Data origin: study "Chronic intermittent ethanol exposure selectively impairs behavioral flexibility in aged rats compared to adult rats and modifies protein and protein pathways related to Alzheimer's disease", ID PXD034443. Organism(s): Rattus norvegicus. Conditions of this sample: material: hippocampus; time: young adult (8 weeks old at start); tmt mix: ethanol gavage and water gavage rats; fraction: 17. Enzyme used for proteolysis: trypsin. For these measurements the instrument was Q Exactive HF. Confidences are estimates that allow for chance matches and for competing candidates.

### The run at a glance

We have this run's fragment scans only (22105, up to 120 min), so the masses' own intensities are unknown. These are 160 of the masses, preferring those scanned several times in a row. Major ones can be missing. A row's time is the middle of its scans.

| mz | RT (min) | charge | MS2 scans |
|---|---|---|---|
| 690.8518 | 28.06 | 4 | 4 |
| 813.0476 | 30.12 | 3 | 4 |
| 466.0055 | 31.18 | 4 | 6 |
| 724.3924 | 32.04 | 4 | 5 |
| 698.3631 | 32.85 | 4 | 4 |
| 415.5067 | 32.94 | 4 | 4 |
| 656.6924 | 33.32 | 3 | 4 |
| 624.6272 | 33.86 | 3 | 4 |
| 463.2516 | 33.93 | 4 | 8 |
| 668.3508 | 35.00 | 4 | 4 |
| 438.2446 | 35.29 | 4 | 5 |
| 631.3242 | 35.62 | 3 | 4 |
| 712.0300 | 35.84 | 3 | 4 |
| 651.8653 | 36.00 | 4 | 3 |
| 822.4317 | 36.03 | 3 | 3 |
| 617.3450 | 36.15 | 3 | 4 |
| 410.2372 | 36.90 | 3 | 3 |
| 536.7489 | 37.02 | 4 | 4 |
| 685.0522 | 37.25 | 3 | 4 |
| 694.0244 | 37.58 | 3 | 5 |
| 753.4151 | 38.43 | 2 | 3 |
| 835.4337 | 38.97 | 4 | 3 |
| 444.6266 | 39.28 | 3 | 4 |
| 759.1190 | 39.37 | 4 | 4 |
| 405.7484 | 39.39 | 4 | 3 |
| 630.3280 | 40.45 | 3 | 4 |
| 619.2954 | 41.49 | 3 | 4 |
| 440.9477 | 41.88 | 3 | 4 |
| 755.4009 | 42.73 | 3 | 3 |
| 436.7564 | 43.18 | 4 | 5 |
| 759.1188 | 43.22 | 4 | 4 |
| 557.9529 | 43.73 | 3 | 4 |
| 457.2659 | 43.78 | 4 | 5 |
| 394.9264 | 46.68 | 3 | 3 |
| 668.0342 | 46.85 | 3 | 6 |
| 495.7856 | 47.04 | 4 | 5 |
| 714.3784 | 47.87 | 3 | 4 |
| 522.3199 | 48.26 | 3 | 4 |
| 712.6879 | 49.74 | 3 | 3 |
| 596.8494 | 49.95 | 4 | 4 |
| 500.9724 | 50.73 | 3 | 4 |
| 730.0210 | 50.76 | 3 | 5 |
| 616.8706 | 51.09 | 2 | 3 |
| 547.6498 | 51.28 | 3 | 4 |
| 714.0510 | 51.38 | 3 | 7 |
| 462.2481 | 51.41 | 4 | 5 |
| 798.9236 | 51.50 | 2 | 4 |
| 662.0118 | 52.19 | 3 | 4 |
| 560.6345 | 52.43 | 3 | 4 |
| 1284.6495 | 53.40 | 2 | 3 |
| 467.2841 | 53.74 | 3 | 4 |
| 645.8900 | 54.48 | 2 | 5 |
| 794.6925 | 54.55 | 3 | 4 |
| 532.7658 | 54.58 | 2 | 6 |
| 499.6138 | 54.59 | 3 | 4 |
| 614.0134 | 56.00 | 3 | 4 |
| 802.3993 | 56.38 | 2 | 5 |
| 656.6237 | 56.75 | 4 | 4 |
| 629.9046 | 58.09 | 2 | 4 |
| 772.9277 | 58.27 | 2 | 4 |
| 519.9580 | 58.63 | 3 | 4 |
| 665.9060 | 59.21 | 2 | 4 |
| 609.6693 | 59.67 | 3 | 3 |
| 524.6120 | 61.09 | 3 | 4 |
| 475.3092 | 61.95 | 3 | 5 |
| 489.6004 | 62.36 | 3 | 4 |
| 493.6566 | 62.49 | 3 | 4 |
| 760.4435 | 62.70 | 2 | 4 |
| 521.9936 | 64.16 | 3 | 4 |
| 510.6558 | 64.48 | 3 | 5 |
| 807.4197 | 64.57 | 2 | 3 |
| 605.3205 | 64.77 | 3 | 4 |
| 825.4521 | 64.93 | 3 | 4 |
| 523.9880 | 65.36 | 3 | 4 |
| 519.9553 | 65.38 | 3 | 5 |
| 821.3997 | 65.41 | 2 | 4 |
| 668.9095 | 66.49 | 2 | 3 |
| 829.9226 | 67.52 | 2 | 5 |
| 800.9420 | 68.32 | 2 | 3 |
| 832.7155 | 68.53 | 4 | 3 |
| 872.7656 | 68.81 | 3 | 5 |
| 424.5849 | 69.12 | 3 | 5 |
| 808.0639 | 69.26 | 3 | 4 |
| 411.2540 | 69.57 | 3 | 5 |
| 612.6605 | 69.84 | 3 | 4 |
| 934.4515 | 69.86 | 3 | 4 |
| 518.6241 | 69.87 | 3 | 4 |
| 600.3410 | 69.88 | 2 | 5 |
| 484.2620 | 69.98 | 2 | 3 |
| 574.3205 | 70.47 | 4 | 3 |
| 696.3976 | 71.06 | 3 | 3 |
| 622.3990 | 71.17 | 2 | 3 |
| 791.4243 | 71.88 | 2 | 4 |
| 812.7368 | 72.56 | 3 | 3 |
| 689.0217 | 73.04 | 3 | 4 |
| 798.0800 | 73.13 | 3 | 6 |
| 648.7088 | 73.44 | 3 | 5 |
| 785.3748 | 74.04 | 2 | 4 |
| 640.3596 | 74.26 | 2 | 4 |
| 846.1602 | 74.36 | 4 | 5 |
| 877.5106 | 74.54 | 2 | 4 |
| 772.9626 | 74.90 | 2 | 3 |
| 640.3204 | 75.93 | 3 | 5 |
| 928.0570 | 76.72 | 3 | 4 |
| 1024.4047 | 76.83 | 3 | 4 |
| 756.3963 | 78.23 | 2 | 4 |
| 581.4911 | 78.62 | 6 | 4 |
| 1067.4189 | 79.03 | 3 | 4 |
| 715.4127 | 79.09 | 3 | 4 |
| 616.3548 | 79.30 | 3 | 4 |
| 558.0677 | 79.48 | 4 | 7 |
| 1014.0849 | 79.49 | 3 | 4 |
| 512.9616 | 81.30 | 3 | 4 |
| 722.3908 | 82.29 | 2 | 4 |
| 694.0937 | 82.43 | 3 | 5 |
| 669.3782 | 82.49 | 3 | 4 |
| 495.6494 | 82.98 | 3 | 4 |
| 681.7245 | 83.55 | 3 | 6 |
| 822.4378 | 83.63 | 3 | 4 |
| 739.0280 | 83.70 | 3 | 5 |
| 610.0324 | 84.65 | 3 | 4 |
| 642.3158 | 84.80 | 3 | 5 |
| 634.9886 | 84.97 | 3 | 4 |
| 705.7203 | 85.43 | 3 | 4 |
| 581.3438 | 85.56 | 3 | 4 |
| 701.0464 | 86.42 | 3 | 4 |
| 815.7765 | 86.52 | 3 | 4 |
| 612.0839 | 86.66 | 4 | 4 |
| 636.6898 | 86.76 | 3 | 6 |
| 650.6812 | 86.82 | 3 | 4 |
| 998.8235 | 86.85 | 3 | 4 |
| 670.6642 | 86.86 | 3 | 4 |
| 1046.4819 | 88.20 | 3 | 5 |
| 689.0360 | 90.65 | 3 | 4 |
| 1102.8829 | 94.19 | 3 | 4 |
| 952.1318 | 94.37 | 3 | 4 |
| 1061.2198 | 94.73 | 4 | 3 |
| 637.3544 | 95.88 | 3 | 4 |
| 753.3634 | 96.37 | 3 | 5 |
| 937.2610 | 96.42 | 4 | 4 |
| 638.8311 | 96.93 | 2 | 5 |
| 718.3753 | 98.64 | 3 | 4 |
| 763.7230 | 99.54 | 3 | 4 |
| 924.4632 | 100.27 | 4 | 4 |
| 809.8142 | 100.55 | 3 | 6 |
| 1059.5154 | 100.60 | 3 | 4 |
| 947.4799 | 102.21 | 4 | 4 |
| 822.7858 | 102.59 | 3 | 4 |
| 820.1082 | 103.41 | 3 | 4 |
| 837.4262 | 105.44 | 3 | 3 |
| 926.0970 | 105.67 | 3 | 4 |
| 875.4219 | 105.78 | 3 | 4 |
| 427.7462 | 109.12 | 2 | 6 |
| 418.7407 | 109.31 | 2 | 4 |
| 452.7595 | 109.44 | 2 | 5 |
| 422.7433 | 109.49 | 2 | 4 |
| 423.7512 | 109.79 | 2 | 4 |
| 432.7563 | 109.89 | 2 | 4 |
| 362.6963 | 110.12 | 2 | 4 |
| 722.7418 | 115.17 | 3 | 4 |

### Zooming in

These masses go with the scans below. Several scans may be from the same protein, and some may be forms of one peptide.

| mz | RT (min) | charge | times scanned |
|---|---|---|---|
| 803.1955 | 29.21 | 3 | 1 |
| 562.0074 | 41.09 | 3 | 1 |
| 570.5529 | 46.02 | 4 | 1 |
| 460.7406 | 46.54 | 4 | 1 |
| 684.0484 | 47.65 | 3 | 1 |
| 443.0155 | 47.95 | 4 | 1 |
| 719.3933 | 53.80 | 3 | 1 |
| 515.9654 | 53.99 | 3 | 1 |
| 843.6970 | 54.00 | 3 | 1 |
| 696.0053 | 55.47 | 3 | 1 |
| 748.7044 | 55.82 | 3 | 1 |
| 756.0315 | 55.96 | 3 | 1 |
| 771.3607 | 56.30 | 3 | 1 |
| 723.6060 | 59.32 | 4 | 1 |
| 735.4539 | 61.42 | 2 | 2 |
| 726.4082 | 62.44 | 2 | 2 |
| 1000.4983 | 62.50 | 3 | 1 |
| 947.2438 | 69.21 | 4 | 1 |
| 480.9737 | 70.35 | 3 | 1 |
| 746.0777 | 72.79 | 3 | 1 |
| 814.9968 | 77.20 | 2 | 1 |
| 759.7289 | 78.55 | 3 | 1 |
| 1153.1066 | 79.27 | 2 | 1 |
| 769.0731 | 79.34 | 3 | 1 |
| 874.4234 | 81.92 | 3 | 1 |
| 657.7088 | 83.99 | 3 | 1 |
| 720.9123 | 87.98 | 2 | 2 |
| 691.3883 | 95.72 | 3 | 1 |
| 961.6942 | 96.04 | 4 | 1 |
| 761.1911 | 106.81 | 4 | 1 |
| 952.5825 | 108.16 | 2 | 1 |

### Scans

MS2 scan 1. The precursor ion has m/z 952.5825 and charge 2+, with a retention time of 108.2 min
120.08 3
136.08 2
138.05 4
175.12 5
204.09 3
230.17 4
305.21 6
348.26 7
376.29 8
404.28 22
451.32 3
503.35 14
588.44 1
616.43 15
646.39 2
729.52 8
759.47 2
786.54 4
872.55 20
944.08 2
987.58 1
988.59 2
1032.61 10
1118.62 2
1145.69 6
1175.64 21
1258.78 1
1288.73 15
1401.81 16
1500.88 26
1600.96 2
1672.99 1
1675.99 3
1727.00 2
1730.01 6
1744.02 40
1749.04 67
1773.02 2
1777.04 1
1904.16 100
ID: (tmtpro)-VVLLGMDILSALVTR (confident)
Protein: Cytoplasmic linker associated protein 1 (Clasp1, F1LNQ9)
Assigned peaks:
| m/z | ion |
|---|---|
| 175.12 | y1 |
| 305.21 | intact tag |
| 376.29 | a1 |
| 404.28 | b1 |
| 503.35 | b2 |
| 588.44 | a3 |
| 616.43 | b3 |
| 646.39 | y6 |
| 729.52 | b4 |
| 759.47 | y7 |
| 786.54 | b5 |
| 872.55 | y8 |
| 987.58 | y9 |
| 1032.61 | b7 |
| 1118.62 | y10 |
| 1145.69 | b8 |
| 1175.64 | y11 |
| 1258.78 | b9 |
| 1288.73 | y12 |
| 1401.81 | y13 |
| 1500.88 | y14 |
| 1904.16 | parent |

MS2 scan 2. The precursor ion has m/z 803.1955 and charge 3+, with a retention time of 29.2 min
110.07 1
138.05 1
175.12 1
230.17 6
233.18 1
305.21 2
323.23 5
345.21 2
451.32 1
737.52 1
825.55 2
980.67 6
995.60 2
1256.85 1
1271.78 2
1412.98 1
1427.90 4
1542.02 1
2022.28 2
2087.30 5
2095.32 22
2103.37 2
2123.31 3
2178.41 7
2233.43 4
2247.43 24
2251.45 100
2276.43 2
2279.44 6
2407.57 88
ID: (tmtpro)-K(tmtpro)EEK(tmtpro)PK(tmtpro)K(tmtpro) (probable)
Protein: Microtubule-associated protein 1B (Map1b, P15205) (or a close relative)
Assigned peaks:
| m/z | ion |
|---|---|
| 305.21 | intact tag |
| 451.32 | y1 |
| 737.52 | b1 |
| 980.67 | y3 |
| 995.60 | b3 |
| 1412.98 | y4 |
| 1427.90 | b4 |
| 1542.02 | y5 |
| 2407.57 | parent |

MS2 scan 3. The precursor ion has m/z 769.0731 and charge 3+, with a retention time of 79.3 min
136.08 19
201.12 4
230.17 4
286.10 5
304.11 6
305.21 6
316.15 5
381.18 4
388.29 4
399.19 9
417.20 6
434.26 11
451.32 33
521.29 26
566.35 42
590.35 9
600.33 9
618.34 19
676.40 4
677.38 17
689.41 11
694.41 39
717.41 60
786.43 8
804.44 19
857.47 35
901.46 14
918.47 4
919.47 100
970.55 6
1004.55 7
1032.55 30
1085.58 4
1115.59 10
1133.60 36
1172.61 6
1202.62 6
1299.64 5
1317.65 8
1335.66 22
ID: (tmtpro)-ESPVSDLTSDLYQDK(tmtpro) (confident)
Protein: Microtubule-associated protein 1B (Map1b, P15205)
Assigned peaks:
| m/z | ion |
|---|---|
| 136.08 | immonium Y |
| 286.10 | internal TSD-H2O |
| 304.11 | internal TSD |
| 305.21 | intact tag |
| 316.15 | internal SDL |
| 399.19 | internal PVSD |
| 417.20 | internal SDLT |
| 434.26 | b1 |
| 451.32 | y1 |
| 521.29 | b2 |
| 566.35 | y2 |
| 590.35 | a3 |
| 600.33 | b3-H2O |
| 618.34 | b3 |
| 676.40 | y3-H2O |
| 677.38 | y3-NH3 |
| 689.41 | a4 |
| 694.41 | y3 |
| 717.41 | b4 |
| 786.43 | b5-H2O |
| 804.44 | b5 |
| 857.47 | y4 |
| 901.46 | b6-H2O |
| 919.47 | b6 |
| 970.55 | y5 |
| 1032.55 | b7 |
| 1085.58 | y6 |
| 1115.59 | b8-H2O |
| 1133.60 | b8 |
| 1172.61 | y7 |
| 1202.62 | b9-H2O |
| 1317.65 | b10-H2O |
| 1335.66 | b10 |

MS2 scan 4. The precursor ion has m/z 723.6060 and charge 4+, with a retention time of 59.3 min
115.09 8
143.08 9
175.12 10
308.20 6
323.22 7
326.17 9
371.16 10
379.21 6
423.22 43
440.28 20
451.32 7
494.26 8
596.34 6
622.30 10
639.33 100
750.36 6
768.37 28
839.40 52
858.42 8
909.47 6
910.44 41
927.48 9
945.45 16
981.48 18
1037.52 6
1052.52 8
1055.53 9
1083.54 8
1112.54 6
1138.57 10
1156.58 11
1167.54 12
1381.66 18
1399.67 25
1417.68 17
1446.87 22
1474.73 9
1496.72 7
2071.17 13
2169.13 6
ID: (tmtpro)-ESTAAYQTSSSPPIDAAAAEPYGFR (confident)
Protein: Microtubule-associated protein 1B (Map1b, P15205)
Assigned peaks:
| m/z | ion |
|---|---|
| 115.09 | internal AA-CO |
| 143.08 | internal AA |
| 175.12 | y1 |
| 308.20 | internal PPI |
| 326.17 | internal PID |
| 379.21 | y3 |
| 423.22 | internal PPID |
| 494.26 | internal PPIDA |
| 622.30 | y5-NH3 |
| 639.33 | y5 |
| 750.36 | y6-H2O |
| 768.37 | y6 |
| 839.40 | y7 |
| 909.47 | b6-H2O |
| 910.44 | y8 |
| 927.48 | b6 |
| 981.48 | y9 |
| 1037.52 | b7-H2O |
| 1052.52 | y10 |
| 1055.53 | b7 |
| 1138.57 | b8-H2O |
| 1156.58 | b8 |
| 1167.54 | y11 |
| 1399.67 | b11-H2O |
| 1417.68 | b11 |
| 1474.73 | y14 |
| 1496.72 | b12-H2O |

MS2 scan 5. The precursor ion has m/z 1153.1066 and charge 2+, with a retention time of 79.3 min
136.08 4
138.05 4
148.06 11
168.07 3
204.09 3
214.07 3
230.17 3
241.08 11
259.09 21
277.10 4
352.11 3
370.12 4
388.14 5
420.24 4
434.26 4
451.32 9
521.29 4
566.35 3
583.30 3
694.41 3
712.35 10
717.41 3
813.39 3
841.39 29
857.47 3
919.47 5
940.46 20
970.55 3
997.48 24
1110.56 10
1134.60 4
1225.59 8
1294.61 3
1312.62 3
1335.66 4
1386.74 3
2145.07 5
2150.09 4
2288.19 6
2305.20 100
Same neutral mass as scan 3, in a different charge state and at about the same time. The peaks in common include scan 3's b4, b6, b10, y1, y2, y3, y4 and y5.
ID: (tmtpro)-ESPVSDLTSDLYQDK(tmtpro) (probable)
Protein: Microtubule-associated protein 1B (Map1b, P15205)
Assigned peaks:
| m/z | ion |
|---|---|
| 136.08 | immonium Y |
| 434.26 | b1 |
| 451.32 | y1 |
| 521.29 | b2 |
| 566.35 | y2 |
| 694.41 | y3 |
| 717.41 | b4 |
| 857.47 | y4 |
| 919.47 | b6 |
| 970.55 | y5 |
| 1335.66 | b10 |
| 1386.74 | y9 |
| 2305.20 | parent |

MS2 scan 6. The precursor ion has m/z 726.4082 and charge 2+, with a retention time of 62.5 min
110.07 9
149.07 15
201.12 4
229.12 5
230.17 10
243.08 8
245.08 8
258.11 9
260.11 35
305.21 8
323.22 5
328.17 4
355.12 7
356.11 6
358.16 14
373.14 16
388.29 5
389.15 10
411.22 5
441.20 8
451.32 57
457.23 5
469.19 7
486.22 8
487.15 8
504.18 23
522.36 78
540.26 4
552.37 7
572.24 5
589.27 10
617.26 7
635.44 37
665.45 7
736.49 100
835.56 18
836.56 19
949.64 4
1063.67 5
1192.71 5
ID: MQEDLVTLAK(tmtpro) (confident)
Protein: Voltage-dependent calcium channel subunit alpha-2/delta-1 (Cacna2d1, P54290)
Assigned peaks:
| m/z | ion |
|---|---|
| 201.12 | internal VT |
| 229.12 | internal DL |
| 243.08 | b2-NH3 |
| 245.08 | internal ED |
| 258.11 | internal QE |
| 260.11 | b2 |
| 305.21 | intact tag |
| 355.12 | internal QED-H2O |
| 358.16 | internal EDL |
| 373.14 | internal QED |
| 389.15 | b3 |
| 451.32 | y1 |
| 457.23 | internal EDLV |
| 486.22 | internal QEDL |
| 487.15 | b4-NH3 |
| 504.18 | b4 |
| 522.36 | y2 |
| 589.27 | a5 |
| 617.26 | b5 |
| 635.44 | y3 |
| 736.49 | y4 |
| 835.56 | y5 |
| 836.56 | y5 iso1 |
| 1063.67 | y7 |
| 1192.71 | y8 |

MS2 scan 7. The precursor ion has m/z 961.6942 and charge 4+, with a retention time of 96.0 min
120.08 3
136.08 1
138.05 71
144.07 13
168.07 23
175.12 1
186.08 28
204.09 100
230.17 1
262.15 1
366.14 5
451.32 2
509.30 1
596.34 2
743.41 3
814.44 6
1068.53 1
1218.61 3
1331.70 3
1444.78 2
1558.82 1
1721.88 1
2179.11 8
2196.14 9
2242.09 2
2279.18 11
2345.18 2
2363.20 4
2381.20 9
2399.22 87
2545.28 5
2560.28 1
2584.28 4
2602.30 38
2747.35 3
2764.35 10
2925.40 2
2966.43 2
ID: (tmtpro)-GFSFAFEQLLNYN(HexNAc5Hex3Fuc1)VSR (probable)
Protein: a variant or close relative of Voltage-dependent calcium channel subunit alpha-2/delta-1 (Cacna2d1, P54290)
Assigned peaks:
| m/z | ion |
|---|---|
| 120.08 | immonium F |
| 136.08 | immonium Y |
| 138.05 | oxonium HexNAc fragment |
| 144.07 | oxonium HexNAc fragment |
| 168.07 | oxonium HexNAc-2H2O |
| 175.12 | y1 |
| 186.08 | oxonium HexNAc-H2O |
| 204.09 | oxonium HexNAc |
| 262.15 | y2 |
| 366.14 | oxonium HexHexNAc |
| 509.30 | b2 |
| 596.34 | b3 |
| 743.41 | b4 |
| 814.44 | b5 |
| 1218.61 | b8 |
| 1331.70 | b9 |
| 1444.78 | b10 |
| 1558.82 | b11 |
| 1721.88 | b12 |
| 2196.14 | Y0 |
| 2399.22 | Y1 |
| 2545.28 | Y1+Fuc |
| 2602.30 | Y2 |
| 2764.35 | Y3 |

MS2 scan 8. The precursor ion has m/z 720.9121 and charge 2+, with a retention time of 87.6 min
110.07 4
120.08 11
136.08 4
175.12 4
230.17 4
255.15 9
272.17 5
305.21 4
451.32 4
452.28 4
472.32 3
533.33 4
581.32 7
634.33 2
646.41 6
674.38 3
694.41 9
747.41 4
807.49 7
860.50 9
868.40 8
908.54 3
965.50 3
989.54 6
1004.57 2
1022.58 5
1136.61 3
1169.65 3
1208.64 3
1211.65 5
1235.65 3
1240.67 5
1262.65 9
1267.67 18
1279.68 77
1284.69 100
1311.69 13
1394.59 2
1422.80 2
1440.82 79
ID: (tmtpro)-FELLTNFPR (confident)
Protein: UBX domain-containing protein 7 (Ubxn7, A6IRS3)
Assigned peaks:
| m/z | ion |
|---|---|
| 120.08 | immonium F |
| 175.12 | y1 |
| 255.15 | y2-NH3 |
| 272.17 | y2 |
| 305.21 | intact tag |
| 452.28 | b1 |
| 581.32 | b2 |
| 634.33 | y5 |
| 694.41 | b3 |
| 747.41 | y6 |
| 807.49 | b4 |
| 860.50 | y7 |
| 908.54 | b5 |
| 989.54 | y8 |
| 1004.57 | b6-H2O |
| 1022.58 | b6 |
| 1169.65 | b7 |
| 1440.82 | parent |

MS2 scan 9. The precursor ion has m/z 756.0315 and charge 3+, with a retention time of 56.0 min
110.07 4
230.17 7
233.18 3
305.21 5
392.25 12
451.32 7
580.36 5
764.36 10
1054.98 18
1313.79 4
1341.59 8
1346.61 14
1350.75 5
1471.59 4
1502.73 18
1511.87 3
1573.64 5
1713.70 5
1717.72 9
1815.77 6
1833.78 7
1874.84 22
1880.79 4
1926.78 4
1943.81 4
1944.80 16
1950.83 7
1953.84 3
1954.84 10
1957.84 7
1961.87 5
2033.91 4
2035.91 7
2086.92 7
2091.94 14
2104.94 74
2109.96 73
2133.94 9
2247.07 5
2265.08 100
ID: (tmtpro)-SPC(cam)DSGYSYETIEK(tmtpro), carrying a sodium ion in place of a proton (+21.982 Da) at an undetermined site (possible)
Protein: Microtubule-associated protein 1B (Map1b, P15205), if the peptide is right
Assigned peaks:
| m/z | ion |
|---|---|
| 305.21 | intact tag |
| 392.25 | b1 |
| 451.32 | y1 |
| 580.36 | y2 |
| 764.36 | b4 |
| 1502.73 | y10 |
| 1573.64 | b11 |
| 1815.77 | b13 |
| 1874.84 | y13 |

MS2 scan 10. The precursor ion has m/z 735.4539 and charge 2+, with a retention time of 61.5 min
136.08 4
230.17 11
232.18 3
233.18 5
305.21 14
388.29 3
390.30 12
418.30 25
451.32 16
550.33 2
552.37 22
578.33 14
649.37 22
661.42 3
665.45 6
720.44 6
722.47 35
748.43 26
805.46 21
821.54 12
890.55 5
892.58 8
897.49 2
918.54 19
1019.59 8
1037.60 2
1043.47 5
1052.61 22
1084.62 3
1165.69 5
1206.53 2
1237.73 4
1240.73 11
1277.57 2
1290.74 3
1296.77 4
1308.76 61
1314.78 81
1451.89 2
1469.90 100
ID: (tmtpro)-IC(cam)AVGITK(tmtpro) (confident)
Protein: Exportin-2 (Cse1l, A0ABK0L107)
Assigned peaks:
| m/z | ion |
|---|---|
| 305.21 | intact tag |
| 390.30 | a1 |
| 418.30 | b1 |
| 451.32 | y1 |
| 550.33 | a2 |
| 552.37 | y2 |
| 578.33 | b2 |
| 649.37 | b3 |
| 665.45 | y3 |
| 720.44 | a4 |
| 722.47 | y4 |
| 748.43 | b4 |
| 805.46 | b5 |
| 821.54 | y5 |
| 890.55 | a6 |
| 892.58 | y6 |
| 918.54 | b6 |
| 1019.59 | b7 |
| 1052.61 | y7 |
| 1469.90 | parent |

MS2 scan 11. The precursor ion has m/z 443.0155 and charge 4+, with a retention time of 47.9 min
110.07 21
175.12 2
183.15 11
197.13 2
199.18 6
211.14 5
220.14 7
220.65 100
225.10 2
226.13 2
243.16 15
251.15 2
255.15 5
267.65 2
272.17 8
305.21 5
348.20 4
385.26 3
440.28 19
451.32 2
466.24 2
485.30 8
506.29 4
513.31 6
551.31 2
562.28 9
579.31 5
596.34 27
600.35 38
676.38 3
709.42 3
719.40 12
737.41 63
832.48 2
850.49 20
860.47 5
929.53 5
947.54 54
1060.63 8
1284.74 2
ID: (tmtpro)-YQILPLHSQIPR (confident)
Protein: ATP-dependent RNA helicase A (Dhx9, A0A8I6ABZ7)
Assigned peaks:
| m/z | ion |
|---|---|
| 110.07 | immonium H |
| 175.12 | y1 |
| 183.15 | internal LP-CO |
| 211.14 | internal LP |
| 225.10 | internal HS |
| 251.15 | internal LH |
| 255.15 | y2-NH3 |
| 272.17 | y2 |
| 305.21 | intact tag |
| 348.20 | internal PLH |
| 385.26 | y3 |
| 440.28 | a1 |
| 466.24 | internal LHSQ |
| 513.31 | y4 |
| 579.31 | b2-NH3 |
| 596.34 | b2 |
| 600.35 | y5 |
| 676.38 | internal PLHSQI |
| 709.42 | b3 |
| 719.40 | y6-H2O |
| 737.41 | y6 |
| 832.48 | y7-H2O |
| 850.49 | y7 |
| 929.53 | y8-H2O |
| 947.54 | y8 |
| 1060.63 | y9 |
| 1284.74 | y11-NH3 |

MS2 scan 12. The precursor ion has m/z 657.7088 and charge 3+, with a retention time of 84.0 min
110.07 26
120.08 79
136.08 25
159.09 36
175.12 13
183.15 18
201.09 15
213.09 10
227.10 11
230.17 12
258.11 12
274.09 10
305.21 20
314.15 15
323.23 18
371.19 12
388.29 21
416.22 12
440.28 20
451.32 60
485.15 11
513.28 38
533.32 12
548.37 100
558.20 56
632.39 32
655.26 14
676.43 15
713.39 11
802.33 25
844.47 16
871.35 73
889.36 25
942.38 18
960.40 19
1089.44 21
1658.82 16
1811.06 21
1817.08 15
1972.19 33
ID: QEILVEPEPLFGAPK(tmtpro) (likely)
Protein: UBX domain-containing protein 7 (Ubxn7, A6IRS3), if the peptide is right
Assigned peaks:
| m/z | ion |
|---|---|
| 120.08 | immonium F |
| 258.11 | b2 |
| 305.21 | intact tag |
| 371.19 | b3 |
| 451.32 | y1 |
| 548.37 | y2 |
| 676.43 | y4 |

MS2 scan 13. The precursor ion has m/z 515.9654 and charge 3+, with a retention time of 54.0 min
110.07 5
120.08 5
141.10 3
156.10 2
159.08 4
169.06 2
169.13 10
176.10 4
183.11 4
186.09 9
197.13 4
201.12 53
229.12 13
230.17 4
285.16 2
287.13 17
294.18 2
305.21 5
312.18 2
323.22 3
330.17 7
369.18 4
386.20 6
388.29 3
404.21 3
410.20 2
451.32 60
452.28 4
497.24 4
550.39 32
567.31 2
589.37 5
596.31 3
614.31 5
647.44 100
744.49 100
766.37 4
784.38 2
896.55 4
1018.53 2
ID: DLTGQVSTPPVK(tmtpro) (confident)
Protein: Microtubule-associated protein 1B (Map1b, P15205)
Assigned peaks:
| m/z | ion |
|---|---|
| 159.08 | internal TG |
| 169.13 | internal PV-CO |
| 186.09 | internal GQ |
| 197.13 | internal PV |
| 201.12 | a2 |
| 229.12 | b2 |
| 285.16 | internal GQV |
| 287.13 | internal TGQ |
| 294.18 | internal PPV |
| 305.21 | intact tag |
| 330.17 | b3 |
| 369.18 | b4-H2O |
| 386.20 | internal TGQV |
| 451.32 | y1 |
| 497.24 | b5-H2O |
| 550.39 | y2 |
| 596.31 | b6-H2O |
| 614.31 | b6 |
| 647.44 | y3 |
| 744.49 | y4 |
| 784.38 | b8-H2O |

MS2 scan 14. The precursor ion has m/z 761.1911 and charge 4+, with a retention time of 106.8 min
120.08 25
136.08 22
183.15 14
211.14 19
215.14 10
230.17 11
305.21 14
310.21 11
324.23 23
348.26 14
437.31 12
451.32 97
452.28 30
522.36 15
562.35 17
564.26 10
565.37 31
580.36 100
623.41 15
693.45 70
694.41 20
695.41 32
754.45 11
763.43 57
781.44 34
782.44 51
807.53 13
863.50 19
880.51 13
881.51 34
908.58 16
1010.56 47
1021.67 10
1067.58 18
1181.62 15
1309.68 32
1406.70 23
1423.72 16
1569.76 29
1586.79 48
ID: (tmtpro)-FLESVEGNQNYPLLLLTLLEK(tmtpro) (probable)
Protein: Exportin-2 (Cse1l, A0ABK0L107)
Assigned peaks:
| m/z | ion |
|---|---|
| 120.08 | immonium F |
| 136.08 | immonium Y |
| 183.15 | internal PL-CO |
| 211.14 | internal PL |
| 215.14 | internal LT |
| 305.21 | intact tag |
| 324.23 | internal PLL |
| 437.31 | internal PLLL |
| 451.32 | y1 |
| 452.28 | b1 |
| 562.35 | y2-H2O |
| 565.37 | b2 |
| 580.36 | y2 |
| 693.45 | y3 |
| 694.41 | b3 |
| 763.43 | b4-H2O |
| 781.44 | b4 |
| 880.51 | b5 |

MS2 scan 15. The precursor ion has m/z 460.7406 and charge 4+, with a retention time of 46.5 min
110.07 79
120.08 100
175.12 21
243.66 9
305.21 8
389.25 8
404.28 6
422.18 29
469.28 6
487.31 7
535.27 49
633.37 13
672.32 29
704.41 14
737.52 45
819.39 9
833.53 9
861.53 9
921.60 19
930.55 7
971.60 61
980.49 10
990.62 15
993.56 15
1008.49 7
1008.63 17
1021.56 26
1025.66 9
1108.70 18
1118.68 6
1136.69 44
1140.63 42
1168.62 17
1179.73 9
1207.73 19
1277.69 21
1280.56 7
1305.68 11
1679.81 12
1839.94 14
ID: (tmtpro)-VRPGFC(cam)FHLC(cam)SR (confident)
Protein: ATP-dependent RNA helicase A (Dhx9, A0A8I6ABZ7)
Assigned peaks:
| m/z | ion |
|---|---|
| 110.07 | immonium H |
| 120.08 | immonium F |
| 175.12 | y1 |
| 305.21 | intact tag |
| 404.28 | b1 |
| 422.18 | y3 |
| 535.27 | y4 |
| 672.32 | y5 |
| 819.39 | y6 |
| 833.53 | a5 |
| 861.53 | b5 |
| 993.56 | a6 |
| 1021.56 | b6 |
| 1140.63 | a7 |
| 1168.62 | b7 |
| 1277.69 | a8 |
| 1280.56 | y10 |
| 1305.68 | b8 |
| 1839.94 | parent |

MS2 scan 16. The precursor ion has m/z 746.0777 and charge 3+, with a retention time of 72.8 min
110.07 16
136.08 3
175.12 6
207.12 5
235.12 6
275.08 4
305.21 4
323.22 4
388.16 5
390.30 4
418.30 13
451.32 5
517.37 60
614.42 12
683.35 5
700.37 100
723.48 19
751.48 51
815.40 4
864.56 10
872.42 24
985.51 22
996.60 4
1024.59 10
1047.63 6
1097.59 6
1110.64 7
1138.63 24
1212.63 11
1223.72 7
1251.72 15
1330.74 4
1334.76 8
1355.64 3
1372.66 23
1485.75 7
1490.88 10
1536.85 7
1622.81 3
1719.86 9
ID: (tmtpro)-IVPHIC(cam)NLLGDPNSQVR (confident)
Protein: Cytoplasmic linker associated protein 1 (Clasp1, F1LNQ9)
Assigned peaks:
| m/z | ion |
|---|---|
| 110.07 | immonium H |
| 175.12 | y1 |
| 207.12 | internal PH-CO |
| 235.12 | internal PH |
| 275.08 | internal C(cam)N |
| 305.21 | intact tag |
| 388.16 | internal IC(cam)N |
| 390.30 | a1 |
| 418.30 | b1 |
| 517.37 | b2 |
| 614.42 | b3 |
| 683.35 | y6-NH3 |
| 700.37 | y6 |
| 723.48 | a4 |
| 751.48 | b4 |
| 815.40 | y7 |
| 864.56 | b5 |
| 872.42 | y8 |
| 985.51 | y9 |
| 996.60 | a6 |
| 1024.59 | b6 |
| 1110.64 | a7 |
| 1138.63 | b7 |
| 1212.63 | y11 |
| 1223.72 | a8 |
| 1251.72 | b8 |
| 1355.64 | y12-NH3 |
| 1372.66 | y12 |
| 1485.75 | y13 |
| 1536.85 | b11 |
| 1622.81 | y14 |
| 1719.86 | y15 |

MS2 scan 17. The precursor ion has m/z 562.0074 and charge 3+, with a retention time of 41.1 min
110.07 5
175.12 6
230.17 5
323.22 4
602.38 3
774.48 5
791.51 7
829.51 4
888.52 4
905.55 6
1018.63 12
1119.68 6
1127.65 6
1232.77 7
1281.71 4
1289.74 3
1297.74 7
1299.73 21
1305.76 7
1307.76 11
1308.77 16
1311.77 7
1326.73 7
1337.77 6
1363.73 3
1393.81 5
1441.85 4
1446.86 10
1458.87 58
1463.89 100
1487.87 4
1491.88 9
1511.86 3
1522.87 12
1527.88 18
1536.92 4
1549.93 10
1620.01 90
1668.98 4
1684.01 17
ID: (tmtpro)-M(ox)LTINPSK(tmtpro)R (probable)
Protein: Calcium/calmodulin-dependent protein kinase type II subunit alpha (Camk2a, P11275)
Assigned peaks:
| m/z | ion |
|---|---|
| 175.12 | y1 |
| 602.38 | b3-CH4SO |
| 774.48 | y4-NH3 |
| 791.51 | y4 |
| 829.51 | b5-CH4SO |
| 888.52 | y5-NH3 |
| 905.55 | y5 |
| 1018.63 | y6 |
| 1119.68 | y7 |
| 1232.77 | y8 |
| 1491.88 | b8-H2O |
| 1684.01 | parent |

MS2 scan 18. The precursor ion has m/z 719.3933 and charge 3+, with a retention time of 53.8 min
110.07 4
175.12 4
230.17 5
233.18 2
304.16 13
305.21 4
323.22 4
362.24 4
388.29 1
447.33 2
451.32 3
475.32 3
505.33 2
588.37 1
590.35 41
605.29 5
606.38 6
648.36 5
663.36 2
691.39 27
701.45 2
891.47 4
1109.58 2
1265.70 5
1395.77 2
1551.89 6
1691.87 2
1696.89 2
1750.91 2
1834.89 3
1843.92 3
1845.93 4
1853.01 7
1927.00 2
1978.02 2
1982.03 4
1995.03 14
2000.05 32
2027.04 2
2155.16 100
ID: (tmtpro)-TGAELDIK(tmtpro)DVSDER (probable)
Protein: Microtubule-associated protein 1B (Map1b, P15205)
Assigned peaks:
| m/z | ion |
|---|---|
| 175.12 | y1 |
| 304.16 | y2 |
| 305.21 | intact tag |
| 605.29 | y5 |
| 663.36 | b4 |
| 891.47 | b6 |
| 1265.70 | y8 |
| 1551.89 | b9 |
| 1750.91 | y13 |
| 1853.01 | b12 |

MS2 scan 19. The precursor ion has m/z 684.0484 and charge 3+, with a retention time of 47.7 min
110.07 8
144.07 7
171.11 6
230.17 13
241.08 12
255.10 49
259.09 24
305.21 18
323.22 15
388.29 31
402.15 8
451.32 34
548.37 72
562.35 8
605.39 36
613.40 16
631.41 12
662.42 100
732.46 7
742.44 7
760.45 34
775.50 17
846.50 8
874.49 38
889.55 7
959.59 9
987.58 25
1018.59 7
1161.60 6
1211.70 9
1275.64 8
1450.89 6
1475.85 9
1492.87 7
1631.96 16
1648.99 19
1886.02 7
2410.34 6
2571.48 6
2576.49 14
ID: (ac)-TEEPTK(tmtpro)ENLGGPK(tmtpro) (confident)
Protein: Transmembrane protein 100 (Tmem100, Q569C0)
Assigned peaks:
| m/z | ion |
|---|---|
| 144.07 | b1 |
| 171.11 | internal LG |
| 241.08 | internal EE-H2O |
| 255.10 | b2-H2O |
| 259.09 | internal EE |
| 305.21 | intact tag |
| 402.15 | b3 |
| 451.32 | y1 |
| 548.37 | y2 |
| 562.35 | internal K(tmtpro)E |
| 605.39 | y3 |
| 613.40 | internal PTK(tmtpro)-H2O |
| 631.41 | internal PTK(tmtpro) |
| 662.42 | y4 |
| 760.45 | internal EPTK(tmtpro) |
| 775.50 | y5 |
| 874.49 | internal PTK(tmtpro)EN |
| 889.55 | y6 |
| 987.58 | internal PTK(tmtpro)ENL |
| 1018.59 | y7 |
| 1161.60 | b7 |
| 1275.64 | b8 |
| 1450.89 | y8 |
| 1631.96 | y10-NH3 |
| 1648.99 | y10 |

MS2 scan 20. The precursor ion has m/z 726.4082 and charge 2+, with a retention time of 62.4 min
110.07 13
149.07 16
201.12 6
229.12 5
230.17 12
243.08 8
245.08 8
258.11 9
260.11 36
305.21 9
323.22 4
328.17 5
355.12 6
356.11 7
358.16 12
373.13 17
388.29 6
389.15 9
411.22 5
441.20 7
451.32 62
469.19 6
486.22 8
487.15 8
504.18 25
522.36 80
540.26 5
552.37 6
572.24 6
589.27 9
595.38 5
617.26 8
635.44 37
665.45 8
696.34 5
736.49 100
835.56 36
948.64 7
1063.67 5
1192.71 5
The same precursor as scan 6 and at about the same time. Recurring here: that scan's b5, y1, y2, y3, y4, y5, y7 and y8.
ID: MQEDLVTLAK(tmtpro) (confident)
Protein: Voltage-dependent calcium channel subunit alpha-2/delta-1 (Cacna2d1, P54290)
Assigned peaks:
| m/z | ion |
|---|---|
| 201.12 | internal VT |
| 229.12 | internal DL |
| 243.08 | b2-NH3 |
| 245.08 | internal ED |
| 258.11 | internal QE |
| 260.11 | b2 |
| 305.21 | intact tag |
| 355.12 | internal QED-H2O |
| 358.16 | internal EDL |
| 373.13 | internal QED |
| 389.15 | b3 |
| 451.32 | y1 |
| 486.22 | internal QEDL |
| 487.15 | b4-NH3 |
| 504.18 | b4 |
| 522.36 | y2 |
| 589.27 | a5 |
| 617.26 | b5 |
| 635.44 | y3 |
| 736.49 | y4 |
| 835.56 | y5 |
| 948.64 | y6 |
| 1063.67 | y7 |
| 1192.71 | y8 |

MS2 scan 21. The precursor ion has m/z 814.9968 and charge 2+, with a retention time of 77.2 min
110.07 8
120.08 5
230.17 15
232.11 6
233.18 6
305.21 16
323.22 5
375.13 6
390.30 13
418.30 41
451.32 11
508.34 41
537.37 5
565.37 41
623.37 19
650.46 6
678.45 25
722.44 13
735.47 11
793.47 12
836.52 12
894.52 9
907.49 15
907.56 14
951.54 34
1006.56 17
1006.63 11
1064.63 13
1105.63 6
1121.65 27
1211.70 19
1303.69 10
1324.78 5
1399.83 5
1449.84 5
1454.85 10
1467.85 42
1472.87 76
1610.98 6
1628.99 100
ID: (tmtpro)-LFIGTAVDGK(tmtpro) (confident)
Protein: Plexin-A2 (Plxna2, D3ZWP6)
Assigned peaks:
| m/z | ion |
|---|---|
| 120.08 | immonium F |
| 305.21 | intact tag |
| 390.30 | a1 |
| 418.30 | b1 |
| 451.32 | y1 |
| 508.34 | y2 |
| 537.37 | a2 |
| 565.37 | b2 |
| 623.37 | y3 |
| 650.46 | a3 |
| 678.45 | b3 |
| 722.44 | y4 |
| 735.47 | b4 |
| 793.47 | y5 |
| 836.52 | b5 |
| 894.52 | y6 |
| 907.56 | b6 |
| 951.54 | y7 |
| 1006.63 | b7 |
| 1064.63 | y8 |
| 1121.65 | b8 |
| 1211.70 | y9 |
| 1628.99 | parent |

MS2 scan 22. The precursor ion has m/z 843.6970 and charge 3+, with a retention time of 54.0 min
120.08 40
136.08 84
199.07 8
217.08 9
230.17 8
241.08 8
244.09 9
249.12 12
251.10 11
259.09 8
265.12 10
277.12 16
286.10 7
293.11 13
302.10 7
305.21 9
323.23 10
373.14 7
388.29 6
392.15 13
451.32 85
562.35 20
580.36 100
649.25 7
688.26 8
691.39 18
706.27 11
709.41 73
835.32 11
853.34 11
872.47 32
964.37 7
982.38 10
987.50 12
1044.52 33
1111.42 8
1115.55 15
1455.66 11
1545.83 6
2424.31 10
ID: FEDEGAGFEESSEAGDYEEK(tmtpro) (confident)
Protein: Microtubule-associated protein 1B (Map1b, P15205)
Assigned peaks:
| m/z | ion |
|---|---|
| 120.08 | immonium F |
| 136.08 | immonium Y |
| 199.07 | internal ES-H2O |
| 217.08 | internal ES |
| 241.08 | internal EE-H2O |
| 244.09 | internal AGD |
| 249.12 | a2 |
| 259.09 | internal EE |
| 265.12 | internal YE-CO |
| 277.12 | b2 |
| 293.11 | internal YE |
| 302.10 | internal DEG |
| 305.21 | intact tag |
| 373.14 | internal DEGA |
| 392.15 | b3 |
| 451.32 | y1 |
| 562.35 | y2-H2O |
| 580.36 | y2 |
| 649.25 | b6 |
| 688.26 | b7-H2O |
| 691.39 | y3-H2O |
| 706.27 | b7 |
| 709.41 | y3 |
| 835.32 | b8-H2O |
| 853.34 | b8 |
| 872.47 | y4 |
| 964.37 | b9-H2O |
| 982.38 | b9 |
| 987.50 | y5 |
| 1044.52 | y6 |
| 1111.42 | b10 |
| 1115.55 | y7 |

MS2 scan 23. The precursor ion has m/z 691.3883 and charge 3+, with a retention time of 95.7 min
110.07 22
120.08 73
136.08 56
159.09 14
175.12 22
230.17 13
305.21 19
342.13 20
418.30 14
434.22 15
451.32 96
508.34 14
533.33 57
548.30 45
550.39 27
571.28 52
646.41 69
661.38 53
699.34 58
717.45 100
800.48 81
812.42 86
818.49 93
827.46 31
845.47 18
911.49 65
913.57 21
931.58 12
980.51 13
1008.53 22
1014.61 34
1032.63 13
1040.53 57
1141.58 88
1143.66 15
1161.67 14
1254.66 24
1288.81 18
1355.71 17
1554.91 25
ID: (tmtpro)-LDLATLTEVLQHQMR (confident)
Protein: Arylamine N-acetyltransferase 1 (Nat1, P50297)
Assigned peaks:
| m/z | ion |
|---|---|
| 110.07 | immonium H |
| 175.12 | y1 |
| 305.21 | intact tag |
| 418.30 | b1 |
| 434.22 | y3 |
| 533.33 | b2 |
| 571.28 | y4 |
| 646.41 | b3 |
| 699.34 | y5 |
| 717.45 | b4 |
| 800.48 | b5-H2O |
| 812.42 | y6 |
| 818.49 | b5 |
| 911.49 | y7 |
| 913.57 | b6-H2O |
| 931.58 | b6 |
| 1014.61 | b7-H2O |
| 1032.63 | b7 |
| 1040.53 | y8 |
| 1141.58 | y9 |
| 1143.66 | b8-H2O |
| 1161.67 | b8 |
| 1254.66 | y10 |
| 1355.71 | y11 |

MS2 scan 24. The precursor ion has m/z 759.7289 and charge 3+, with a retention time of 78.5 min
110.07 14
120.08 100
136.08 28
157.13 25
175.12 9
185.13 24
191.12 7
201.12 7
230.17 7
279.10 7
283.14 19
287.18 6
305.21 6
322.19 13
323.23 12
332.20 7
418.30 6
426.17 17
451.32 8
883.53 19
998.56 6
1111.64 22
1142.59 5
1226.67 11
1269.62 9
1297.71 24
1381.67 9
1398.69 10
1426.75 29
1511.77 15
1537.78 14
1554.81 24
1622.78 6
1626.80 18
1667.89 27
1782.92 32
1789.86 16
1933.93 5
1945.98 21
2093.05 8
ID: LAFYDLQEADLDK(tmtpro)EFR (confident)
Protein: 2-oxoglutarate dehydrogenase-like, mitochondrial (Ogdhl, D3ZQD3)
Assigned peaks:
| m/z | ion |
|---|---|
| 120.08 | immonium F |
| 136.08 | immonium Y |
| 157.13 | a2 |
| 175.12 | y1 |
| 185.13 | b2 |
| 279.10 | internal YD |
| 305.21 | intact tag |
| 322.19 | y2 |
| 332.20 | b3 |
| 426.17 | internal FYD |
| 883.53 | y4 |
| 998.56 | y5 |
| 1111.64 | y6 |
| 1226.67 | y7 |
| 1297.71 | y8 |
| 1426.75 | y9 |
| 1537.78 | y10-NH3 |
| 1554.81 | y10 |
| 1667.89 | y11 |
| 1782.92 | y12 |
| 1945.98 | y13 |
| 2093.05 | y14 |

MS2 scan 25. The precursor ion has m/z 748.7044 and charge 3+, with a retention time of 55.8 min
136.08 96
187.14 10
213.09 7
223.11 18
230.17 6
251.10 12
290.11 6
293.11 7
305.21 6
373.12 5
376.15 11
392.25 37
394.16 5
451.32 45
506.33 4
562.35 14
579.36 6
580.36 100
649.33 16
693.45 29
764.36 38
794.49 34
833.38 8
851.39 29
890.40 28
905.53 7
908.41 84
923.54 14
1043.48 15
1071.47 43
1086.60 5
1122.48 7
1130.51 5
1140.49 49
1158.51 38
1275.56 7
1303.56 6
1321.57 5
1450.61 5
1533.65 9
ID: (tmtpro)-SPC(cam)DSGYSYETIEK(tmtpro) (confident)
Protein: Microtubule-associated protein 1B (Map1b, P15205)
Assigned peaks:
| m/z | ion |
|---|---|
| 136.08 | immonium Y |
| 223.11 | internal YS-CO |
| 251.10 | internal YS |
| 293.11 | internal YE |
| 305.21 | intact tag |
| 373.12 | internal PC(cam)D |
| 392.25 | b1 |
| 451.32 | y1 |
| 562.35 | y2-H2O |
| 580.36 | y2 |
| 649.33 | b3 |
| 693.45 | y3 |
| 764.36 | b4 |
| 794.49 | y4 |
| 833.38 | b5-H2O |
| 851.39 | b5 |
| 890.40 | b6-H2O |
| 905.53 | y5-H2O |
| 908.41 | b6 |
| 923.54 | y5 |
| 1043.48 | a7 |
| 1071.47 | b7 |
| 1086.60 | y6 |
| 1130.51 | a8 |
| 1140.49 | b8-H2O |
| 1158.51 | b8 |
| 1303.56 | b9-H2O |
| 1321.57 | b9 |
| 1450.61 | b10 |
| 1533.65 | b11-H2O |

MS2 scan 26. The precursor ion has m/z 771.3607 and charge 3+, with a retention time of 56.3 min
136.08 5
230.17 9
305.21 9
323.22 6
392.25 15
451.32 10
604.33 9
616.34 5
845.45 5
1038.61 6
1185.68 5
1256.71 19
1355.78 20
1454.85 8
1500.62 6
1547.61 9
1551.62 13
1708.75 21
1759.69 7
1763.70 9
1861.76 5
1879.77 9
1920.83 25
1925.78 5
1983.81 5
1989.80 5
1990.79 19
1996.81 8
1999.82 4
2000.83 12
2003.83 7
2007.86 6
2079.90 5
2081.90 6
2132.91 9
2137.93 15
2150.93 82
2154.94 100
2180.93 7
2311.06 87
ID: no peptide assigned

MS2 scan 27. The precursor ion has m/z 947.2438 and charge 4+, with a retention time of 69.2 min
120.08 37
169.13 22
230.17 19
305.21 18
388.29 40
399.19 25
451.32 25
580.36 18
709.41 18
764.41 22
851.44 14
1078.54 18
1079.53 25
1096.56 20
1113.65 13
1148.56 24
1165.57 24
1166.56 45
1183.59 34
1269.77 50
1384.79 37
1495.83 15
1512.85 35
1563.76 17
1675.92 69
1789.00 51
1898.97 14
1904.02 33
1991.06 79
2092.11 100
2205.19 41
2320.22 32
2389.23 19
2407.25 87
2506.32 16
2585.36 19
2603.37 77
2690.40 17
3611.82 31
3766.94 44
ID: QGFSDK(tmtpro)ESPVSDLTSDLYQDK(tmtpro)QEEK(tmtpro) (confident)
Protein: Microtubule-associated protein 1B (Map1b, P15205)
Assigned peaks:
| m/z | ion |
|---|---|
| 120.08 | immonium F |
| 305.21 | intact tag |
| 399.19 | internal PVSD |
| 451.32 | y1 |
| 580.36 | y2 |
| 709.41 | y3 |
| 764.41 | internal SDK(tmtpro)E |
| 1078.54 | b7-H2O |
| 1079.53 | b7-NH3 |
| 1096.56 | b7 |
| 1165.57 | b8-H2O |
| 1166.56 | b8-NH3 |
| 1183.59 | b8 |
| 1269.77 | y5 |
| 1384.79 | y6 |
| 1495.83 | y7-NH3 |
| 1512.85 | y7 |
| 1563.76 | b12-H2O |
| 1675.92 | y8 |
| 1789.00 | y9 |
| 1904.02 | y10 |
| 1991.06 | y11 |
| 2092.11 | y12 |
| 2205.19 | y13 |
| 2320.22 | y14 |
| 2389.23 | y15-H2O |
| 2407.25 | y15 |
| 2506.32 | y16 |
| 2585.36 | y17-H2O |
| 2603.37 | y17 |
| 2690.40 | y18 |

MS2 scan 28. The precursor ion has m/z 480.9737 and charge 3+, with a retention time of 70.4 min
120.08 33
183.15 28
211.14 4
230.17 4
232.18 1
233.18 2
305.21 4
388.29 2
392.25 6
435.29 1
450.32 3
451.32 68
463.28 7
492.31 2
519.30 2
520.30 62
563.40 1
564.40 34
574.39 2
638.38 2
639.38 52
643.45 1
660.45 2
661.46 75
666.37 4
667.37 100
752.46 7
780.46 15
ID: (tmtpro)-SAGFIPIK(tmtpro) (confident)
Protein: Microtubule-associated protein 1B (Map1b, P15205)
Assigned peaks:
| m/z | ion |
|---|---|
| 120.08 | immonium F |
| 183.15 | internal IP-CO |
| 211.14 | internal IP |
| 305.21 | intact tag |
| 392.25 | b1 |
| 435.29 | a2 |
| 451.32 | y1 |
| 463.28 | b2 |
| 492.31 | a3 |
| 520.30 | b3 |
| 564.40 | y2 |
| 639.38 | a4 |
| 643.45 | y3-H2O |
| 661.46 | y3 |
| 667.37 | b4 |
| 752.46 | a5 |
| 780.46 | b5 |

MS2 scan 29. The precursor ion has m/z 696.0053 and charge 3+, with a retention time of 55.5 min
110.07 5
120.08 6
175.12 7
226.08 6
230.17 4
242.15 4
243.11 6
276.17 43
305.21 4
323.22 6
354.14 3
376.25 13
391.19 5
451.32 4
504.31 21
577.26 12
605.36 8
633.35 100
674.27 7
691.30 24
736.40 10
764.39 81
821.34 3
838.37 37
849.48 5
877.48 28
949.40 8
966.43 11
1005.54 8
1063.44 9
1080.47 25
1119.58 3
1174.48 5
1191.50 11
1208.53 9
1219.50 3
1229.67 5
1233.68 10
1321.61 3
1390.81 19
ID: (tmtpro)-AQEMLQNQFNGEDTR as its M+1 isotope (confident)
Protein: receptor protein serine/threonine kinase (Bmpr2, F1LQC5)
Assigned peaks:
| m/z | ion |
|---|---|
| 120.08 | immonium F |
| 175.12 | y1 |
| 242.15 | internal LQ |
| 243.11 | internal QN |
| 276.17 | y2 |
| 305.21 | intact tag |
| 376.25 | b1 |
| 391.19 | y3 |
| 504.31 | b2 |
| 577.26 | y5 |
| 605.36 | a3 |
| 633.35 | b3 |
| 674.27 | y6-NH3 |
| 691.30 | y6 |
| 736.40 | a4 |
| 764.39 | b4 |
| 821.34 | y7-NH3 |
| 838.37 | y7 |
| 849.48 | a5 |
| 877.48 | b5 |
| 949.40 | y8-NH3 |
| 966.43 | y8 |
| 1005.54 | b6 |
| 1063.44 | y9-NH3 |
| 1080.47 | y9 |
| 1119.58 | b7 |
| 1191.50 | y10-NH3 |
| 1208.53 | y10 |
| 1321.61 | y11 |

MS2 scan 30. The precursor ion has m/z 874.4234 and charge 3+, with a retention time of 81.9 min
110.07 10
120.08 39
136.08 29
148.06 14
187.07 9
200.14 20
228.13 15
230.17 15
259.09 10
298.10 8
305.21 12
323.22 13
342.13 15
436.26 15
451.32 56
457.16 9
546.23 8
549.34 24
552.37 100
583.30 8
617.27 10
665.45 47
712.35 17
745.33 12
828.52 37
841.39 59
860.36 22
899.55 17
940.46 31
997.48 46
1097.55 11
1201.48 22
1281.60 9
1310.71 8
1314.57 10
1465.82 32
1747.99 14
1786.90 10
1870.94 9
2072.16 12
ID: NISC(cam)AAQDPEDLC(cam)TFAYITK(tmtpro) (confident)
Protein: Ankyrin repeat and sterile alpha motif domain containing 1A (Anks1a, A0A8I6AJG9)
Assigned peaks:
| m/z | ion |
|---|---|
| 120.08 | immonium F |
| 136.08 | immonium Y |
| 200.14 | a2 |
| 228.13 | b2 |
| 305.21 | intact tag |
| 342.13 | internal DPE |
| 451.32 | y1 |
| 457.16 | internal DPED |
| 546.23 | b5 |
| 552.37 | y2 |
| 617.27 | b6 |
| 665.45 | y3 |
| 745.33 | b7 |
| 828.52 | y4 |
| 860.36 | b8 |
| 899.55 | y5 |
| 1201.48 | b11 |
| 1314.57 | b12 |

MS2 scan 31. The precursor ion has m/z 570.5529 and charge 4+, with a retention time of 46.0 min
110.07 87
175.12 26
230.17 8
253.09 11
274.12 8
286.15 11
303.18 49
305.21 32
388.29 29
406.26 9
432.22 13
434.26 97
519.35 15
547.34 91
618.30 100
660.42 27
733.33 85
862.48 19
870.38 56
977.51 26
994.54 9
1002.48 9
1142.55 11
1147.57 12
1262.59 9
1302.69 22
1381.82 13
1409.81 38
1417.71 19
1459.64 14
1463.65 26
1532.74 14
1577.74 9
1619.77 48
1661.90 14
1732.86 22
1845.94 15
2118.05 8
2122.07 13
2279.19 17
ID: (tmtpro)-EILSDDK(tmtpro)HDWEQR (confident)
Protein: Cytoplasmic linker associated protein 1 (Clasp1, F1LNQ9)
Assigned peaks:
| m/z | ion |
|---|---|
| 110.07 | immonium H |
| 175.12 | y1 |
| 253.09 | internal HD |
| 286.15 | y2-NH3 |
| 303.18 | y2 |
| 305.21 | intact tag |
| 406.26 | a1 |
| 432.22 | y3 |
| 434.26 | b1 |
| 519.35 | a2 |
| 547.34 | b2 |
| 618.30 | y4 |
| 660.42 | b3 |
| 733.33 | y5 |
| 862.48 | b5 |
| 870.38 | y6 |
| 977.51 | b6 |
| 1302.69 | y7 |
| 1381.82 | a7 |
| 1409.81 | b7 |
| 1417.71 | y8 |
| 1532.74 | y9 |
| 1619.77 | y10 |
| 1661.90 | b9 |
| 1732.86 | y11 |
| 1845.94 | y12 |
| 2279.19 | parent |

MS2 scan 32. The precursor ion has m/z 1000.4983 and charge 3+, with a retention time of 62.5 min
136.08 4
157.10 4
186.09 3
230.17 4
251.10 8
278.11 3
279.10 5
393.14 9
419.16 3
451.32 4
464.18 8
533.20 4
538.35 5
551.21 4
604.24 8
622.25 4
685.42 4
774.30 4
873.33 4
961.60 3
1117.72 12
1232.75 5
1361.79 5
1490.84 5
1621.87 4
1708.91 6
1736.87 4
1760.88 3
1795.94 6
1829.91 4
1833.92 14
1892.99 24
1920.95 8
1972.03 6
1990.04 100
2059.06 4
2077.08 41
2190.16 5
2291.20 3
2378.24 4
ID: DYNASASTISPPSSMEEDK(tmtpro)FSK(tmtpro) (confident)
Protein: Microtubule-associated protein 1B (Map1b, P15205)
Assigned peaks:
| m/z | ion |
|---|---|
| 136.08 | immonium Y |
| 186.09 | internal NA |
| 251.10 | a2 |
| 278.11 | internal YN |
| 279.10 | b2 |
| 393.14 | b3 |
| 451.32 | y1 |
| 464.18 | b4 |
| 533.20 | b5-H2O |
| 538.35 | y2 |
| 551.21 | b5 |
| 604.24 | b6-H2O |
| 622.25 | b6 |
| 685.42 | y3 |
| 1117.72 | y4 |
| 1232.75 | y5 |
| 1361.79 | y6 |
| 1490.84 | y7 |
| 1621.87 | y8 |
| 1708.91 | y9 |
| 1795.94 | y10 |
| 1892.99 | y11 |
| 1972.03 | y12-H2O |
| 1990.04 | y12 |
| 2059.06 | y13-H2O |
| 2077.08 | y13 |
| 2190.16 | y14 |
| 2291.20 | y15 |
| 2378.24 | y16 |

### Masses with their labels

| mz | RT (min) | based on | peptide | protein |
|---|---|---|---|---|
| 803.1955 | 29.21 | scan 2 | (tmtpro)-K(tmtpro)EEK(tmtpro)PK(tmtpro)K(tmtpro) | Map1b (or a close relative) |
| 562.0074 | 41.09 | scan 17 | (tmtpro)-M(ox)LTINPSK(tmtpro)R | Camk2a |
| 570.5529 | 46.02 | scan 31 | (tmtpro)-EILSDDK(tmtpro)HDWEQR | Clasp1 |
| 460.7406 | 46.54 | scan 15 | (tmtpro)-VRPGFC(cam)FHLC(cam)SR | Dhx9 |
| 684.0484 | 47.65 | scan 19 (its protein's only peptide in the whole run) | (ac)-TEEPTK(tmtpro)ENLGGPK(tmtpro) | Tmem100 (rests on one peptide) |
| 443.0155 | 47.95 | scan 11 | (tmtpro)-YQILPLHSQIPR | Dhx9 |
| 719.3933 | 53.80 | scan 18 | (tmtpro)-TGAELDIK(tmtpro)DVSDER | Map1b |
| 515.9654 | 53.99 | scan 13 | DLTGQVSTPPVK(tmtpro) | Map1b |
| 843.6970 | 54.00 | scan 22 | FEDEGAGFEESSEAGDYEEK(tmtpro) | Map1b |
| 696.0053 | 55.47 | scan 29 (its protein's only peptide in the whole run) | (tmtpro)-AQEMLQNQFNGEDTR as its M+1 isotope | Bmpr2 (rests on one peptide) |
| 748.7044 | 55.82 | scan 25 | (tmtpro)-SPC(cam)DSGYSYETIEK(tmtpro) | Map1b |
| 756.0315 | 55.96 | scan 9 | (tmtpro)-SPC(cam)DSGYSYETIEK(tmtpro) with a sodium ion in place of a proton (+21.982 Da) (unlocalised) (only a guess) | Map1b, if the peptide is right |
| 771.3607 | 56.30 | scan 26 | unassigned | - |
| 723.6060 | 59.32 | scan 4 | (tmtpro)-ESTAAYQTSSSPPIDAAAAEPYGFR | Map1b |
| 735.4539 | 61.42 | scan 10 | (tmtpro)-IC(cam)AVGITK(tmtpro) | Cse1l |
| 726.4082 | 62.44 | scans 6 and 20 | MQEDLVTLAK(tmtpro) | Cacna2d1 |
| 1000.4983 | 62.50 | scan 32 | DYNASASTISPPSSMEEDK(tmtpro)FSK(tmtpro) | Map1b |
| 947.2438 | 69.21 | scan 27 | QGFSDK(tmtpro)ESPVSDLTSDLYQDK(tmtpro)QEEK(tmtpro) | Map1b |
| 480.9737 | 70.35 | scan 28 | (tmtpro)-SAGFIPIK(tmtpro) | Map1b |
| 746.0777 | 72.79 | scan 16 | (tmtpro)-IVPHIC(cam)NLLGDPNSQVR | Clasp1 |
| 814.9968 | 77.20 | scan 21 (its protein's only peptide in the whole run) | (tmtpro)-LFIGTAVDGK(tmtpro) | Plxna2 (rests on one peptide) |
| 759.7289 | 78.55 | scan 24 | LAFYDLQEADLDK(tmtpro)EFR | Ogdhl |
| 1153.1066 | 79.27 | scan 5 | (tmtpro)-ESPVSDLTSDLYQDK(tmtpro) | Map1b |
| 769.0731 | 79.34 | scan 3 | (tmtpro)-ESPVSDLTSDLYQDK(tmtpro) | Map1b |
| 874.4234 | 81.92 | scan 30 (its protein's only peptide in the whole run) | NISC(cam)AAQDPEDLC(cam)TFAYITK(tmtpro) | Anks1a (rests on one peptide) |
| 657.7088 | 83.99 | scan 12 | QEILVEPEPLFGAPK(tmtpro) (uncertain) | Ubxn7, if the peptide is right |
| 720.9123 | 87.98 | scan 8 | (tmtpro)-FELLTNFPR | Ubxn7 |
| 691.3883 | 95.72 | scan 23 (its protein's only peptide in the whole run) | (tmtpro)-LDLATLTEVLQHQMR | Nat1 (rests on one peptide) |
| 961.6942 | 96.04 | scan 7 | (tmtpro)-GFSFAFEQLLNYN(HexNAc5Hex3Fuc1)VSR | a variant or close relative of Cacna2d1 |
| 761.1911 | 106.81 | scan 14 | (tmtpro)-FLESVEGNQNYPLLLLTLLEK(tmtpro) | Cse1l |
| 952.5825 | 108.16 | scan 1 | (tmtpro)-VVLLGMDILSALVTR | Clasp1 |

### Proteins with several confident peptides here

- Scans 1, 16 and 31: 3 peptides of Cytoplasmic linker associated protein 1 (Clasp1, F1LNQ9). These scans cover residues 66-80, 168-184 and 329-341 of its 1578 residues.
- Scans 2, 3, 4, 5, 13, 18, 22, 25, 27, 28 and 32: 10 peptides of Microtubule-associated protein 1B (Map1b, P15205). These scans cover residues 520-531, 650-656, 919-938, 1192-1213, 1229-1242, 1429-1461, 1802-1826 and 1908-1921 of its 2461 residues. 1 of the peptides could also come from a close relative. Scan 9 may belong here too.
- Scans 6, 7 and 20: 2 peptides of Voltage-dependent calcium channel subunit alpha-2/delta-1 (Cacna2d1, P54290) or of its close relatives.
- Scans 10 and 14: 2 peptides of Exportin-2 (Cse1l, A0ABK0L107). These scans cover residues 32-52 and 841-848 of its 978 residues.
- Scans 11 and 15: 2 peptides of ATP-dependent RNA helicase A (Dhx9, A0A8I6ABZ7). These scans cover residues 684-695 and 771-782 of its 1392 residues.